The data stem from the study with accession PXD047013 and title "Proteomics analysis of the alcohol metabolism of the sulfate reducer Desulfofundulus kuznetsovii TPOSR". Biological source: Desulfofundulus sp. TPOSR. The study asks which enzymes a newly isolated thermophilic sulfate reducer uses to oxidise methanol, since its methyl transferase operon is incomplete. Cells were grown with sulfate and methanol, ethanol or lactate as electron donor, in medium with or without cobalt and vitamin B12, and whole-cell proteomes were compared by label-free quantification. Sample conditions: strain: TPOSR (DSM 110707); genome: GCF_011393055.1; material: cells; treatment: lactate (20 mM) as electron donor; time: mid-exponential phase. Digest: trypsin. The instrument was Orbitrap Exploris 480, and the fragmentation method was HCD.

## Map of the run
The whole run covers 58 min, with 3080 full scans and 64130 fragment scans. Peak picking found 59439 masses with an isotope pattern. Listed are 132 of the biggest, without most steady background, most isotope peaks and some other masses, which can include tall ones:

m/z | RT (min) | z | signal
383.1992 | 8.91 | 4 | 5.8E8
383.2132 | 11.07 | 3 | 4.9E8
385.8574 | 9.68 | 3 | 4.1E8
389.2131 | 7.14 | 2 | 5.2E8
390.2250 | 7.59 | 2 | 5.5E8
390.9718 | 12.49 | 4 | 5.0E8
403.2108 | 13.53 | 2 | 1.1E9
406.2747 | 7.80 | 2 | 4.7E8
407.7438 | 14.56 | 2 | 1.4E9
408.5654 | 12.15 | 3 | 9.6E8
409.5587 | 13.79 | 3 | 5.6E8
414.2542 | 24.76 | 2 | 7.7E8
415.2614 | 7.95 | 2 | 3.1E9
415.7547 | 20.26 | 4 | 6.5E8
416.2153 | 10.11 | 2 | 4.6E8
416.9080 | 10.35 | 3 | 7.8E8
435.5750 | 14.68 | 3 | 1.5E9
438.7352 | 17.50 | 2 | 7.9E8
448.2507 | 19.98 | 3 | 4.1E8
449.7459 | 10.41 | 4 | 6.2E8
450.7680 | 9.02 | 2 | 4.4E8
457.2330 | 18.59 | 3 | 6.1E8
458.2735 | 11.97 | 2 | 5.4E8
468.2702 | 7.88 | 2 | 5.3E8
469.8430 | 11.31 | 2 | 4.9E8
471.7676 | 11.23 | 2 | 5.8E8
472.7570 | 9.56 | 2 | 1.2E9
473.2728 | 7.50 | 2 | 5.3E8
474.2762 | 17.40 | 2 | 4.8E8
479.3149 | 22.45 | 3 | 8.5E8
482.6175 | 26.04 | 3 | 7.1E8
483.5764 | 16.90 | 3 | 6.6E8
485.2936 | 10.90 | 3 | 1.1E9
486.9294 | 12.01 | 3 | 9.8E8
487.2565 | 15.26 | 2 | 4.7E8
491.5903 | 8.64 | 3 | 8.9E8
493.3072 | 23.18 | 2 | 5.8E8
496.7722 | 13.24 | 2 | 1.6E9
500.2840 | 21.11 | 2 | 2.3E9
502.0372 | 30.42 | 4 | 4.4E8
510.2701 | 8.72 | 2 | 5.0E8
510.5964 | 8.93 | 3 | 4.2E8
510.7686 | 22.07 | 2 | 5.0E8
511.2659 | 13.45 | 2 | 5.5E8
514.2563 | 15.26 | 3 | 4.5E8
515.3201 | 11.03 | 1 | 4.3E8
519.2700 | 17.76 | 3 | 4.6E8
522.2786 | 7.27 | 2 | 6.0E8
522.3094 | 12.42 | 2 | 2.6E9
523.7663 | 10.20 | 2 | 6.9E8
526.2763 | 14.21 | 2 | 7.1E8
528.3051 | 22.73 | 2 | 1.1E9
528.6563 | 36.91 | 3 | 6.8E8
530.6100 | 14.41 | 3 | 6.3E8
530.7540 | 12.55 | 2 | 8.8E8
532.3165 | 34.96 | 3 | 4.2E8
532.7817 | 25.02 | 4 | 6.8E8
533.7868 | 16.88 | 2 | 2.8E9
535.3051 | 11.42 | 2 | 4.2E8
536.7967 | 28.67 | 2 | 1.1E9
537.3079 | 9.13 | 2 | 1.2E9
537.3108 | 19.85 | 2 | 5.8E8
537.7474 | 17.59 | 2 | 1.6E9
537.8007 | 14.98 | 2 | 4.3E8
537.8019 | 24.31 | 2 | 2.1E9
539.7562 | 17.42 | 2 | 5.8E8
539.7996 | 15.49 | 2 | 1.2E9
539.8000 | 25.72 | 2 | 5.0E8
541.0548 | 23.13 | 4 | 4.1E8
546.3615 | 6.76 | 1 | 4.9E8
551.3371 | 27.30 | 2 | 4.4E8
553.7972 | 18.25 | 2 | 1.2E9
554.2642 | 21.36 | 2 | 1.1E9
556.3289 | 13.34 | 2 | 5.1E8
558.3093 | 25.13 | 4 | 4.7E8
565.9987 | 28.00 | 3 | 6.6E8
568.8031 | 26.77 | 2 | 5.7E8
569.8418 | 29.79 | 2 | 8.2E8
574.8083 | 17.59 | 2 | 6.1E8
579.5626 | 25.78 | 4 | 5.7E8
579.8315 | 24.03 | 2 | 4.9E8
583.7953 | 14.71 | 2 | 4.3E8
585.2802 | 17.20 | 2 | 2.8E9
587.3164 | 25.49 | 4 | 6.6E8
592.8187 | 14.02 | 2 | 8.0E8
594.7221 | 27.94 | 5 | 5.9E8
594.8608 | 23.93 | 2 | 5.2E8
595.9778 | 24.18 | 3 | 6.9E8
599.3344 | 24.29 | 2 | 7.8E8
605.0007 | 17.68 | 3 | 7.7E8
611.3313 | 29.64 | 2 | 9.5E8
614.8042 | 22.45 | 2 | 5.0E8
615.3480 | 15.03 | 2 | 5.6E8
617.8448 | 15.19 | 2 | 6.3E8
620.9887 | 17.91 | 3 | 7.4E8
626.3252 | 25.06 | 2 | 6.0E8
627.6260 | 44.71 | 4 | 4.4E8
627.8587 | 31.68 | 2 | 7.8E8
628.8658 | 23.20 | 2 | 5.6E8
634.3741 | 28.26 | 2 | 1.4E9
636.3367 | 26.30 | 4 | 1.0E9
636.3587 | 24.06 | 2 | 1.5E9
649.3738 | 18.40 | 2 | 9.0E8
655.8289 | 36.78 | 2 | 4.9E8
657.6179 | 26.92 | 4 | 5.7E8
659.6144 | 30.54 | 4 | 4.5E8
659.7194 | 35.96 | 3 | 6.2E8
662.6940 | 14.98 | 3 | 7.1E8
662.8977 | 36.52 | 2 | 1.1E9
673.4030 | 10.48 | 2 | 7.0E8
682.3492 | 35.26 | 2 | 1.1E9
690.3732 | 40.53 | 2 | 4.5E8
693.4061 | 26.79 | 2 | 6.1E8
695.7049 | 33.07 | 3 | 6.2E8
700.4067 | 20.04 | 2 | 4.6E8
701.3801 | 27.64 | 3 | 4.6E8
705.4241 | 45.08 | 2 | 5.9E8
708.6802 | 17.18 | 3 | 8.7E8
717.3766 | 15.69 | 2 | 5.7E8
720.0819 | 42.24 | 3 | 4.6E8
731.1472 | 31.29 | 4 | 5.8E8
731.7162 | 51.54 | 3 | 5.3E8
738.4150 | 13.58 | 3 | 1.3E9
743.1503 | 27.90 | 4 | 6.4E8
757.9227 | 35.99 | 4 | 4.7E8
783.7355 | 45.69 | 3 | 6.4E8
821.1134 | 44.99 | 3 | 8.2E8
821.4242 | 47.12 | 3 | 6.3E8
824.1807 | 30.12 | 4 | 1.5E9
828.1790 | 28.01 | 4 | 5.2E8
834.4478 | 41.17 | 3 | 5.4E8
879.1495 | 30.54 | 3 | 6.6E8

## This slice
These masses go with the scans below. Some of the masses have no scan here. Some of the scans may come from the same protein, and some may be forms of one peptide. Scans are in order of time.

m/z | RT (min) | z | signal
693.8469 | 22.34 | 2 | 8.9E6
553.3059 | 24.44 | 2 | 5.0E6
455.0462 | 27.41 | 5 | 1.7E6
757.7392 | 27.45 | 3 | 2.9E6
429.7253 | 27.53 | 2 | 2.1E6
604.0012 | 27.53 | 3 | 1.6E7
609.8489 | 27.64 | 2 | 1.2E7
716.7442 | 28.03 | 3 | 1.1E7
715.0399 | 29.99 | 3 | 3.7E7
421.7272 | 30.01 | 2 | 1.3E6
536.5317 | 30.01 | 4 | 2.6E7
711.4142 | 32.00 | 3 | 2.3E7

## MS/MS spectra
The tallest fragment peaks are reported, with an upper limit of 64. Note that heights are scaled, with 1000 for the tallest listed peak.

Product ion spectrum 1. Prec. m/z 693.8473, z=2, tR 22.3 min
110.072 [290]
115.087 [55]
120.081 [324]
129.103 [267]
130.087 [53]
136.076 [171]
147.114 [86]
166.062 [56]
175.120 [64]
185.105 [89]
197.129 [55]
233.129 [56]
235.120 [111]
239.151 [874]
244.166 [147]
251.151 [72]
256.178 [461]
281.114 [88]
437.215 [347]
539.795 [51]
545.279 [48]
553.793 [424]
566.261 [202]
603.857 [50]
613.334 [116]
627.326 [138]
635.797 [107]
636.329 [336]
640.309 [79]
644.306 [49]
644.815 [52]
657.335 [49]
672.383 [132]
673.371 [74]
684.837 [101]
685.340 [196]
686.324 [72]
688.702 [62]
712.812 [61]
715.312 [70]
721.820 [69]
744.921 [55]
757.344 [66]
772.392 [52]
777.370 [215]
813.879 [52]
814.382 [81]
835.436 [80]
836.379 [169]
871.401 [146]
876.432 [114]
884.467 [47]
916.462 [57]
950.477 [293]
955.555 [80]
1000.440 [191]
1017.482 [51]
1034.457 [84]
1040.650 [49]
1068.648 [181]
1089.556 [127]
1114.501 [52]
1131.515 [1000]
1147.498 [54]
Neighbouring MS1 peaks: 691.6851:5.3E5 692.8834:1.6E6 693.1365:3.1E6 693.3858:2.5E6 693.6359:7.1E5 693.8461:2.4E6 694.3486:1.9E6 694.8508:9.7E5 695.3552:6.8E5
Proposed peptide: VRPYGVYDRFD
Assignment confidence: 99%
Peaks accounted for: 1131.52 y9, 239.15 b2-NH3, 256.18 b2, 553.79 b9^2, 437.22 y3, 120.08 F immonium, 950.48 b8, 566.26 y9^2, 136.08 Y immonium, 871.40 y7, 627.33 b10^2, 672.38 b6, 1089.56 b9-NH3, 635.80 y10-NH3^2, 684.84 p-H2O^2, 281.11 y2, 1034.46 y8, 814.38 y6, 715.31 y5, 644.31 y10^2, 545.28 b9-NH3^2

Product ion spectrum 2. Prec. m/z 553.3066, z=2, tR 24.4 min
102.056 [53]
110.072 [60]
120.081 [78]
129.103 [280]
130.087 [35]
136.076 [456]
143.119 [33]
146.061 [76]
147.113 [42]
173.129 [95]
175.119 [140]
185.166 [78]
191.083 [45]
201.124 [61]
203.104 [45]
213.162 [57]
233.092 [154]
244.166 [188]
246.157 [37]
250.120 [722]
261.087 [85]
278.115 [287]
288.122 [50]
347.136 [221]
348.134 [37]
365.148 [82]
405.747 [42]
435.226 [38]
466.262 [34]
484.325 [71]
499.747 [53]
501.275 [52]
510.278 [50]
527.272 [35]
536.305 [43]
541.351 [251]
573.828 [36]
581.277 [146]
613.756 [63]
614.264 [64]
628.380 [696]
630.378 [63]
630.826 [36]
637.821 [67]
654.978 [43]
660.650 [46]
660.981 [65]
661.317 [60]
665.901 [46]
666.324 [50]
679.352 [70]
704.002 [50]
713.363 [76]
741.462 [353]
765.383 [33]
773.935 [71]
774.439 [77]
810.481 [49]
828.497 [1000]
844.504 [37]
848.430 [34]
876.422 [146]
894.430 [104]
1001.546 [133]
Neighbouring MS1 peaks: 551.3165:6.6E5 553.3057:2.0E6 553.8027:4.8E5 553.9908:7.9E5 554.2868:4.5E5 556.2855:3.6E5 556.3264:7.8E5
Proposed peptide: NYSLSGPVLR
Assignment confidence: 99%
Peaks accounted for: 828.50 y8, 250.12 a2, 628.38 y6, 136.08 Y immonium, 741.46 y7, 278.12 b2, 541.35 y5, 347.14 b3-H2O, 175.12 y1, 173.13 SL-CO internal, 261.09 b2-NH3, 365.15 b3, 185.17 VL-CO internal, 484.33 y4, 201.12 SL internal, 213.16 VL internal, 810.48 y8-H2O, 405.75 y8-H2O^2

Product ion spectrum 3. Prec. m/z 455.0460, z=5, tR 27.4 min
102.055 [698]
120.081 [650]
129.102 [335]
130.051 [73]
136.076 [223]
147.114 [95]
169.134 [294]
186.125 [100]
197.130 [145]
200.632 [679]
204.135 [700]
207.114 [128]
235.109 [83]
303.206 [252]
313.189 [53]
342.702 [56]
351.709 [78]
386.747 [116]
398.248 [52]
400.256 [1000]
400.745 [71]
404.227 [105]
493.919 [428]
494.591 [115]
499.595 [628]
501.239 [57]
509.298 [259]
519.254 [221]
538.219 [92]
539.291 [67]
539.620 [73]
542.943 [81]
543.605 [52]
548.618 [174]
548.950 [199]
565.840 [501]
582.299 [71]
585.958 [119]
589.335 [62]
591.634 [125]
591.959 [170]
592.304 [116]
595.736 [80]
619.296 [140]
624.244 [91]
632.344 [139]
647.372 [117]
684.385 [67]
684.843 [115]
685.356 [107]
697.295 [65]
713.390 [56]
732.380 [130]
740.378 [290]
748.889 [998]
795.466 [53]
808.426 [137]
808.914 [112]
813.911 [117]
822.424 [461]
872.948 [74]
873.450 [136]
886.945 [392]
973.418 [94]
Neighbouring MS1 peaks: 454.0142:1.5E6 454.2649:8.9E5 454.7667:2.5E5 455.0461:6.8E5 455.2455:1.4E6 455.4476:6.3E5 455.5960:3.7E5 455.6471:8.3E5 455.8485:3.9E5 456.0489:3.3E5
Proposed peptide: KVRPYGVYDRFDFEVPVGK
Assignment confidence: 90%
Peaks accounted for: 400.26 y4, 748.89 b12^2, 204.14 y2, 102.06 E immonium, 200.63 y4^2, 120.08 F immonium, 499.60 b12^3, 822.42 b13^2, 886.95 b14^2, 129.10 y1-H2O, 169.13 VP-CO internal, 740.38 b12-NH3^2, 303.21 y3, 136.08 Y immonium, 548.95 b13^3 M+1, 548.62 b13^3, 197.13 VP internal, 591.63 b14^3, 813.91 b13-NH3^2, 186.13 y2-H2O, 147.11 y1, 400.75 b7^2, 684.39 b6-NH3

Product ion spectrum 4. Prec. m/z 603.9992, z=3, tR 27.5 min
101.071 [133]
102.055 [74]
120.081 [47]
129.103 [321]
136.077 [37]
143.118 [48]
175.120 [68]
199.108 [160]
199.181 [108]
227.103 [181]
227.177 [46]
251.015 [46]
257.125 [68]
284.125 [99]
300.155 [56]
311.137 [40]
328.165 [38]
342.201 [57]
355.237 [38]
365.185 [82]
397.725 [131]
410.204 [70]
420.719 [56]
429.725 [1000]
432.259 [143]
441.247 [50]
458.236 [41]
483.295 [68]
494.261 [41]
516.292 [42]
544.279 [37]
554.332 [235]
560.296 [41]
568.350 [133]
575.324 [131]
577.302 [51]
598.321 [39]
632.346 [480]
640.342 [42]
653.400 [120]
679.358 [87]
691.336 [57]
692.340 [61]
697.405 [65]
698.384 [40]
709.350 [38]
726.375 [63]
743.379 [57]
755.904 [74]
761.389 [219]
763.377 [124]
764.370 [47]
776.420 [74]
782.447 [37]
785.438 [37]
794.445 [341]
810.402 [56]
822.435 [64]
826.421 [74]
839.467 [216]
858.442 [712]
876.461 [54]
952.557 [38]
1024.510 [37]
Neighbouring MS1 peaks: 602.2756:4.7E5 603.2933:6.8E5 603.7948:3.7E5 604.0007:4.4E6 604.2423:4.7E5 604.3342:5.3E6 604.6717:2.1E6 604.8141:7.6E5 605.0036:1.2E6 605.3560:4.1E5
Proposed peptide: IIQQAVEGLPEGPIM(ox)AK
Assignment confidence: 99%
Peaks accounted for: 429.73 y8^2, 858.44 y8, 632.35 y6, 794.45 y8-CH4SO, 129.10 y1-H2O, 554.33 b5, 761.39 y7, 839.47 b8, 227.10 PE internal, 199.11 PE-CO internal, 101.07 Q immonium, 568.35 y6-CH4SO, 397.73 y8-CH4SO^2, 575.32 y5, 653.40 b6, 199.18 a2, 284.13 PEG internal, 365.19 y3, 102.06 E immonium, 483.30 b4, 257.13 QQ internal, 822.44 b8-NH3, 743.38 y7-H2O, 300.16 AVE internal, 420.72 y8-H2O^2, 441.25 IQQA internal, 227.18 b2, 494.26 PEGPI internal, 598.32 p-NH3^3, 328.17 QQA internal, 952.56 b9, 355.24 b3, 782.45 b7

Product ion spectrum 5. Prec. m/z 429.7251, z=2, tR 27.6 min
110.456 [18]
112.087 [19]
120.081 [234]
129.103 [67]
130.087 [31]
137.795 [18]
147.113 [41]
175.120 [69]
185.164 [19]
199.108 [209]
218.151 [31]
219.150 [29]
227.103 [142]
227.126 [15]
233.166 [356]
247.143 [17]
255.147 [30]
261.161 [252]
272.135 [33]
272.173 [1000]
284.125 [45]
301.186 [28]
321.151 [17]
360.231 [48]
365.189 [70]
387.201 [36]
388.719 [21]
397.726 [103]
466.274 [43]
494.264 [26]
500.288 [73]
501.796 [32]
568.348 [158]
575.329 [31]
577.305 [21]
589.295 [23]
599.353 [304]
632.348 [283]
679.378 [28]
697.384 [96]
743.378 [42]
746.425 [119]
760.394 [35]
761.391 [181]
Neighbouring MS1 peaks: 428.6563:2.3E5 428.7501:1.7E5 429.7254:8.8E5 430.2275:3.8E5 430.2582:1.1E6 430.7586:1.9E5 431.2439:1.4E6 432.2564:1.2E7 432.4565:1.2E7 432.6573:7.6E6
Relative to scan 4, the neutral mass is about 951.54 Da lighter. The two peak together, so the shorter may have broken off the longer in the ion source. Shared peaks include that scan's y3, y5, y6 and y7.
Proposed peptide: PEGPIM(ox)AK
Assignment confidence: 99%
Peaks accounted for: 632.35 y6, 199.11 a2, 761.39 y7, 568.35 y6-CH4SO, 227.10 b2, 397.73 p-CH4SO^2, 365.19 y3, 129.10 y1-H2O, 284.13 b3, 743.38 y7-H2O, 147.11 y1, 575.33 y5, 130.09 y1-NH3, 218.15 y2, 494.26 b5, 577.31 b6-CH4SO

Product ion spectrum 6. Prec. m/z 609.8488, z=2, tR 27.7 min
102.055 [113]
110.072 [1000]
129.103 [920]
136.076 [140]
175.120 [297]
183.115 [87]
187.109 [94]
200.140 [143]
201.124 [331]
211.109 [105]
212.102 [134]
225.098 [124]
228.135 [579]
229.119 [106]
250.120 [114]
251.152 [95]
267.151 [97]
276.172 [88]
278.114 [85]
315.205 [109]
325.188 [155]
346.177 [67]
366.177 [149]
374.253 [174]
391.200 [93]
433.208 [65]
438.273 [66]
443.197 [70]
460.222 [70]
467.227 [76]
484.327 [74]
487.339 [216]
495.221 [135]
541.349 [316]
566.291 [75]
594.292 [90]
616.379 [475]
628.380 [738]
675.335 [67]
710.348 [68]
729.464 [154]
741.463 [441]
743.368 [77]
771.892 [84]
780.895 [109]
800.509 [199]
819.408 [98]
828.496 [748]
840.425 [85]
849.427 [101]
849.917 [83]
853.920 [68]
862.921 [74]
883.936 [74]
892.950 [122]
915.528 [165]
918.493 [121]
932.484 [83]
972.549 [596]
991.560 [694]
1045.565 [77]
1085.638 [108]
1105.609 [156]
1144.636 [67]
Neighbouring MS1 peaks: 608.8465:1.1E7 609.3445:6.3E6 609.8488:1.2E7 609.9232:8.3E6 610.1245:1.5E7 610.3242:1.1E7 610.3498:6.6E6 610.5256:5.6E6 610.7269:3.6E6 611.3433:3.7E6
Against scan 2, this peptide measures about 113.08 Da heavier. Recurring here: that scan's y1, y4, y5, y6, y7 and y8. Shifted by that mass: that scan's b2 to 391.20 (b3 here).
Proposed peptide: INYSLSGPVLR
Assignment confidence: 99%
Peaks accounted for: 828.50 y8, 628.38 y6, 991.56 y9, 228.14 b2, 741.46 y7, 541.35 y5, 175.12 y1, 1105.61 y10, 200.14 a2, 136.08 Y immonium, 211.11 b2-NH3, 391.20 b3, 484.33 y4, 460.22 b4-H2O

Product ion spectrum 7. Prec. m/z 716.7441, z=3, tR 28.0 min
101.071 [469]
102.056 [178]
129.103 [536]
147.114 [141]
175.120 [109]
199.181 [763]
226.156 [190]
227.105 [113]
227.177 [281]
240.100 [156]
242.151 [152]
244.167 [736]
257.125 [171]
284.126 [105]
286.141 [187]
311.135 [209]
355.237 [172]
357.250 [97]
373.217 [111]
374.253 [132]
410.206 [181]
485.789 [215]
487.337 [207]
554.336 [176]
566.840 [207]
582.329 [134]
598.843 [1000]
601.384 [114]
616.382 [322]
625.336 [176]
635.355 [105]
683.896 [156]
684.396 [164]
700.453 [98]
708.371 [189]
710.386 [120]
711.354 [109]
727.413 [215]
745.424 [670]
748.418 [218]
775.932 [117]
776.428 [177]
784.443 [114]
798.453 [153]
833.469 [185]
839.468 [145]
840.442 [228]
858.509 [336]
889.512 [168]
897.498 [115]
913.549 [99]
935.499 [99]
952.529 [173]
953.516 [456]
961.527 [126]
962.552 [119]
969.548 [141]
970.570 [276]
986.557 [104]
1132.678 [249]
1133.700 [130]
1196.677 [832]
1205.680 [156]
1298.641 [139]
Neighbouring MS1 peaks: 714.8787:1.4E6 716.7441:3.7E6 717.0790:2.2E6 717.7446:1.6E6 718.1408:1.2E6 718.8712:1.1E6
Against scan 4, the neutral mass is about 338.23 Da heavier. The peaks in common include scan 4's b2, b3, b5 and b8. Moved by the same mass, divided by the ion's charge: scan 4's y5 to 913.55 (y8 here), y6 to 970.57 (y9 here), y8 to 1196.68 (y11 here), y8^2 to 598.84 (y11^2 here).
Proposed peptide: IIQQAVEGLPEGPIM(ox)AKIPK
Assignment confidence: 99%
Peaks accounted for: 598.84 y11^2, 1196.68 y11, 199.18 a2, 244.17 y2, 129.10 y1-H2O, 101.07 Q immonium, 227.18 b2, 970.57 y9, 1132.68 y11-CH4SO, 748.42 y14^2, 485.79 y9^2, 566.84 y11-CH4SO^2, 226.16 y2-H2O, 286.14 VEG internal, 833.47 y16^2, 102.06 E immonium, 554.34 b5, 952.53 y18-H2O^2, 355.24 b3, 257.13 QQ internal, 684.40 y13^2 M+1, 683.90 y13^2, 242.15 IQ internal, 839.47 b8, 147.11 y1, 961.53 y18^2, 897.50 y17^2, 227.11 PE internal, 284.13 PEG internal, 913.55 y8, 357.25 y3

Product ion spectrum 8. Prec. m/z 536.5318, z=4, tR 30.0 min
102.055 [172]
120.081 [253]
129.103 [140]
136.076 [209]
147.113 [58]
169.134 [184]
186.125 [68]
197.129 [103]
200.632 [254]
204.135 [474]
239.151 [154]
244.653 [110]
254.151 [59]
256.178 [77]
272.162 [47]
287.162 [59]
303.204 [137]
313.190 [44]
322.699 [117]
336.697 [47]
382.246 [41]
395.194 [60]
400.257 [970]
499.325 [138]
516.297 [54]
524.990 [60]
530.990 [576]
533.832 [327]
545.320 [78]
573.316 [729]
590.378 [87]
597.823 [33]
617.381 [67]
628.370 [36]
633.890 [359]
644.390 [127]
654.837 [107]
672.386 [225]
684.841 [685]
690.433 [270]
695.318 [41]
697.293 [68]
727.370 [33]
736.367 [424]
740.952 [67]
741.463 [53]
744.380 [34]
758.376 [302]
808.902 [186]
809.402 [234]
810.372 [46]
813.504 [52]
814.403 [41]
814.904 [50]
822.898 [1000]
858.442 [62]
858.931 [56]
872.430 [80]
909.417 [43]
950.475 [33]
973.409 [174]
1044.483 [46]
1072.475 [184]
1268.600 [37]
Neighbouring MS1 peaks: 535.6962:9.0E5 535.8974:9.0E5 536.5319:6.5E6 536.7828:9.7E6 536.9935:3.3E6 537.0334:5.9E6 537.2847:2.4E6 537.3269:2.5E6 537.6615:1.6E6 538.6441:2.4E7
Relative to scan 3, this peptide measures about 128.10 Da lighter. Recurring here: scan 3's y1, y2, y3, y4 and y4^2. Moved by the same mass, divided by the ion's charge: scan 3's b7^2 to 336.70 (b6^2 here), b12^2 to 684.84 (b11^2 here), b13^2 to 758.38 (b12^2 here), b14^2 to 822.90 (b13^2 here).
Proposed peptide: VRPYGVYDRFDFEVPVGK
Assignment confidence: 99%
Peaks accounted for: 822.90 b13^2, 400.26 y4, 573.32 b5, 684.84 b11^2, 204.14 y2, 736.37 y12^2, 758.38 b12^2, 200.63 y4^2, 120.08 F immonium, 672.39 b6, 136.08 Y immonium, 169.13 VP-CO internal, 102.06 E immonium, 239.15 b2-NH3, 129.10 y1-H2O, 499.33 y5, 303.20 y3, 644.39 a6, 654.84 y11^2, 197.13 VP internal, 872.43 b14^2, 545.32 a5, 256.18 b2, 186.13 y2-H2O, 287.16 b5^2, 254.15 PVG internal, 147.11 y1, 516.30 b4, 336.70 b6^2, 382.25 y4-H2O, 628.37 y6, 950.48 b8

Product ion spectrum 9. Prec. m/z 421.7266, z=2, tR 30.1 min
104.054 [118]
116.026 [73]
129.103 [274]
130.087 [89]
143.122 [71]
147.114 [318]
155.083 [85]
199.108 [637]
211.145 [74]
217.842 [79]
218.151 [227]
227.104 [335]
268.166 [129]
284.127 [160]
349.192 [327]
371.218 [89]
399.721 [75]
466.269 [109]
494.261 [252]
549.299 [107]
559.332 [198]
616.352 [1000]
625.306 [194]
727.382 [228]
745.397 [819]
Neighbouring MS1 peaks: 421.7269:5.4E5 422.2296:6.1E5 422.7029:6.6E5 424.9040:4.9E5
Against scan 5, this peptide measures about 16.00 Da lighter. The peaks in common include that scan's b2, b3, b5, y1 and y2. Moved by the same mass: scan 5's y3 to 349.19, y5 to 559.33, y6 to 616.35, y7 to 745.40.
Proposed peptide: PEGPIMAK
Assignment confidence: 99%
Peaks accounted for: 616.35 y6, 745.40 y7, 199.11 a2, 227.10 b2, 349.19 y3, 147.11 y1, 129.10 y1-H2O, 494.26 b5, 727.38 y7-H2O, 218.15 y2, 559.33 y5, 625.31 b6, 284.13 b3, 268.17 GPI internal, 104.05 M immonium, 466.27 a5, 130.09 y1-NH3, 155.08 GP internal, 211.15 PI internal

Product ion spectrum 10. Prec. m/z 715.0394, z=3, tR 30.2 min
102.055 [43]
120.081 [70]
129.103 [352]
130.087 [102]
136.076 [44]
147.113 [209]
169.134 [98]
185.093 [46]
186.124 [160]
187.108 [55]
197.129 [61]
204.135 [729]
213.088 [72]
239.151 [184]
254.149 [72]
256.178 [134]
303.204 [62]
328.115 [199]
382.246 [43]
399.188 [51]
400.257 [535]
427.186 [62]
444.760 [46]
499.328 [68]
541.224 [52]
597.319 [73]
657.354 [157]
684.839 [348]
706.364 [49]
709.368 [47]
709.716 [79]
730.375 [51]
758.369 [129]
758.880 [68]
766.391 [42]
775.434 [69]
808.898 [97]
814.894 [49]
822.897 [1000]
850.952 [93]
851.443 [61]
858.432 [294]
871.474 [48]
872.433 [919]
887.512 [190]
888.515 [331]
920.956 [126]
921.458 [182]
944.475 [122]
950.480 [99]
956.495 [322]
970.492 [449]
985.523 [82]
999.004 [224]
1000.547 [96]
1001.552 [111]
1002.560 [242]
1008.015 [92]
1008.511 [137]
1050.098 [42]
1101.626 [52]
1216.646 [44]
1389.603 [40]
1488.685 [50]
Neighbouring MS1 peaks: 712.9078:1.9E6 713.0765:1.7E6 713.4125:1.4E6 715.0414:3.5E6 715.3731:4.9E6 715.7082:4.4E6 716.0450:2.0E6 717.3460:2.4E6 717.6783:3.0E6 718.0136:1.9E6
Same neutral mass as scan 8, in a different charge state and at about the same time. Recurring here: scan 8's b12^2, b13^2, b14^2, y1, y2, y3, y4 and y5.
Proposed peptide: VRPYGVYDRFDFEVPVGK
Assignment confidence: 99%
Peaks accounted for: 822.90 b13^2, 872.43 b14^2, 204.14 y2, 400.26 y4, 970.49 b16^2, 129.10 y1-H2O, 684.84 b11^2, 999.00 b17^2, 147.11 y1, 239.15 b2-NH3, 921.46 b15^2 M+1, 186.12 y2-H2O, 256.18 b2, 758.37 b12^2, 920.96 b15^2, 944.48 y16^2, 130.09 y1-NH3, 950.48 b8, 169.13 VP-CO internal, 597.32 y10^2, 254.15 PVG internal, 120.08 b2-NH3^2, 775.43 y7, 499.33 y5, 303.20 y3, 197.13 VP internal, 187.11 y2-NH3, 709.37 p-NH3^3, 136.08 Y immonium, 382.25 y4-H2O, 102.06 E immonium

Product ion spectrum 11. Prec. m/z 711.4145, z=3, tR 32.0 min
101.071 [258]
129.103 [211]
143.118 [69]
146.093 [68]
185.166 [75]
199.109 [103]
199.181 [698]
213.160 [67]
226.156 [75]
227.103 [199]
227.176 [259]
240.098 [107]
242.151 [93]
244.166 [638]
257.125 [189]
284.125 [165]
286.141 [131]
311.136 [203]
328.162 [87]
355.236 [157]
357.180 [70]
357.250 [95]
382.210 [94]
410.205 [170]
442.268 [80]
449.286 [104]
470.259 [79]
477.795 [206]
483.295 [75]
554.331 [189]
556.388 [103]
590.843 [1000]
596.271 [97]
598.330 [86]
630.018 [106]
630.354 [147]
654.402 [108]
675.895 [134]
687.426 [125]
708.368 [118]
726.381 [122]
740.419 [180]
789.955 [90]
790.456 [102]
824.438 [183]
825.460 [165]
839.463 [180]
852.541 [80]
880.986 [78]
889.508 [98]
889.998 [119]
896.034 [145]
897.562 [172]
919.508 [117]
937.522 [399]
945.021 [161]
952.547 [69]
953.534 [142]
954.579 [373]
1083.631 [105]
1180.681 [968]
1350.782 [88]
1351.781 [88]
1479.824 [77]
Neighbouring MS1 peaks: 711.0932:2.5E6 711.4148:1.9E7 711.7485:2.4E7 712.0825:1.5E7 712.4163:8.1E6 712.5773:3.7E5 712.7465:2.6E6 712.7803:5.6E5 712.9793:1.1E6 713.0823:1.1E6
Compared with scan 7, this peptide measures about 15.99 Da lighter. Recurring here: that scan's b2, b3, b5, b8, y2 and y3. Shifted by that mass, divided by the ion's charge: scan 7's y8 to 897.56, y9 to 954.58, y9^2 to 477.80, y11 to 1180.68, y11^2 to 590.84.
Proposed peptide: IIQQAVEGLPEGPIMAKIPK
Assignment confidence: 99%
Peaks accounted for: 590.84 y11^2, 1180.68 y11, 199.18 a2, 244.17 y2, 954.58 y9, 227.18 b2, 101.07 Q immonium, 129.10 y1-H2O, 477.80 y9^2, 227.10 PE internal, 554.33 b5, 257.13 QQ internal, 740.42 y14^2, 839.46 b8, 897.56 y8, 284.13 PEG internal, 825.46 y16^2, 945.02 b18^2, 355.24 b3, 953.53 y18^2, 675.90 y13^2, 286.14 VEG internal, 687.43 y6, 654.40 PIMAKI internal, 1083.63 y10, 449.29 y8^2, 199.11 PE-CO internal, 556.39 y5, 790.46 y15^2 M+1, 889.51 y17^2, 357.25 y3, 242.15 IQ internal, 789.96 y15^2, 1351.78 y13 M+1, 1350.78 y13, 328.16 QQA internal, 880.99 y17-NH3^2, 1479.82 y14, 226.16 y2-H2O, 483.30 b4, 357.18 AVEG internal, 952.55 b9

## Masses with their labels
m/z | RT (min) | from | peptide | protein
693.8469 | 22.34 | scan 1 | VRPYGVYDRFD | nuoD
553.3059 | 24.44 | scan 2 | NYSLSGPVLR | nuoD
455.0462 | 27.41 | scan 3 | KVRPYGVYDRFDFEVPVGK | nuoD
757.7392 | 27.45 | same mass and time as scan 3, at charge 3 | KVRPYGVYDRFDFEVPVGK | nuoD
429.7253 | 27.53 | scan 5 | PEGPIM(ox)AK | nuoD
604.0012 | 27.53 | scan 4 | IIQQAVEGLPEGPIM(ox)AK | nuoD
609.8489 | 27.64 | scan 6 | INYSLSGPVLR | nuoD
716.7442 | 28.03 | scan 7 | IIQQAVEGLPEGPIM(ox)AKIPK | nuoD
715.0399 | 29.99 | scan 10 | VRPYGVYDRFDFEVPVGK | nuoD
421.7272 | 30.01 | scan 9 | PEGPIMAK | nuoD
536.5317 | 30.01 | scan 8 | VRPYGVYDRFDFEVPVGK | nuoD
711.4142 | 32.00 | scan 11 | IIQQAVEGLPEGPIMAKIPK | nuoD

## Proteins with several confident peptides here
- Scans 1, 2, 3, 4, 5, 6, 7, 8, 9, 10 and 11: 8 peptides of NADH-quinone oxidoreductase subunit D (nuoD, A0A1M6KVT4, Desulfofundulus thermosubterraneus). These scans cover residues 210-220, 230-248 and 269-288 of its 364 residues.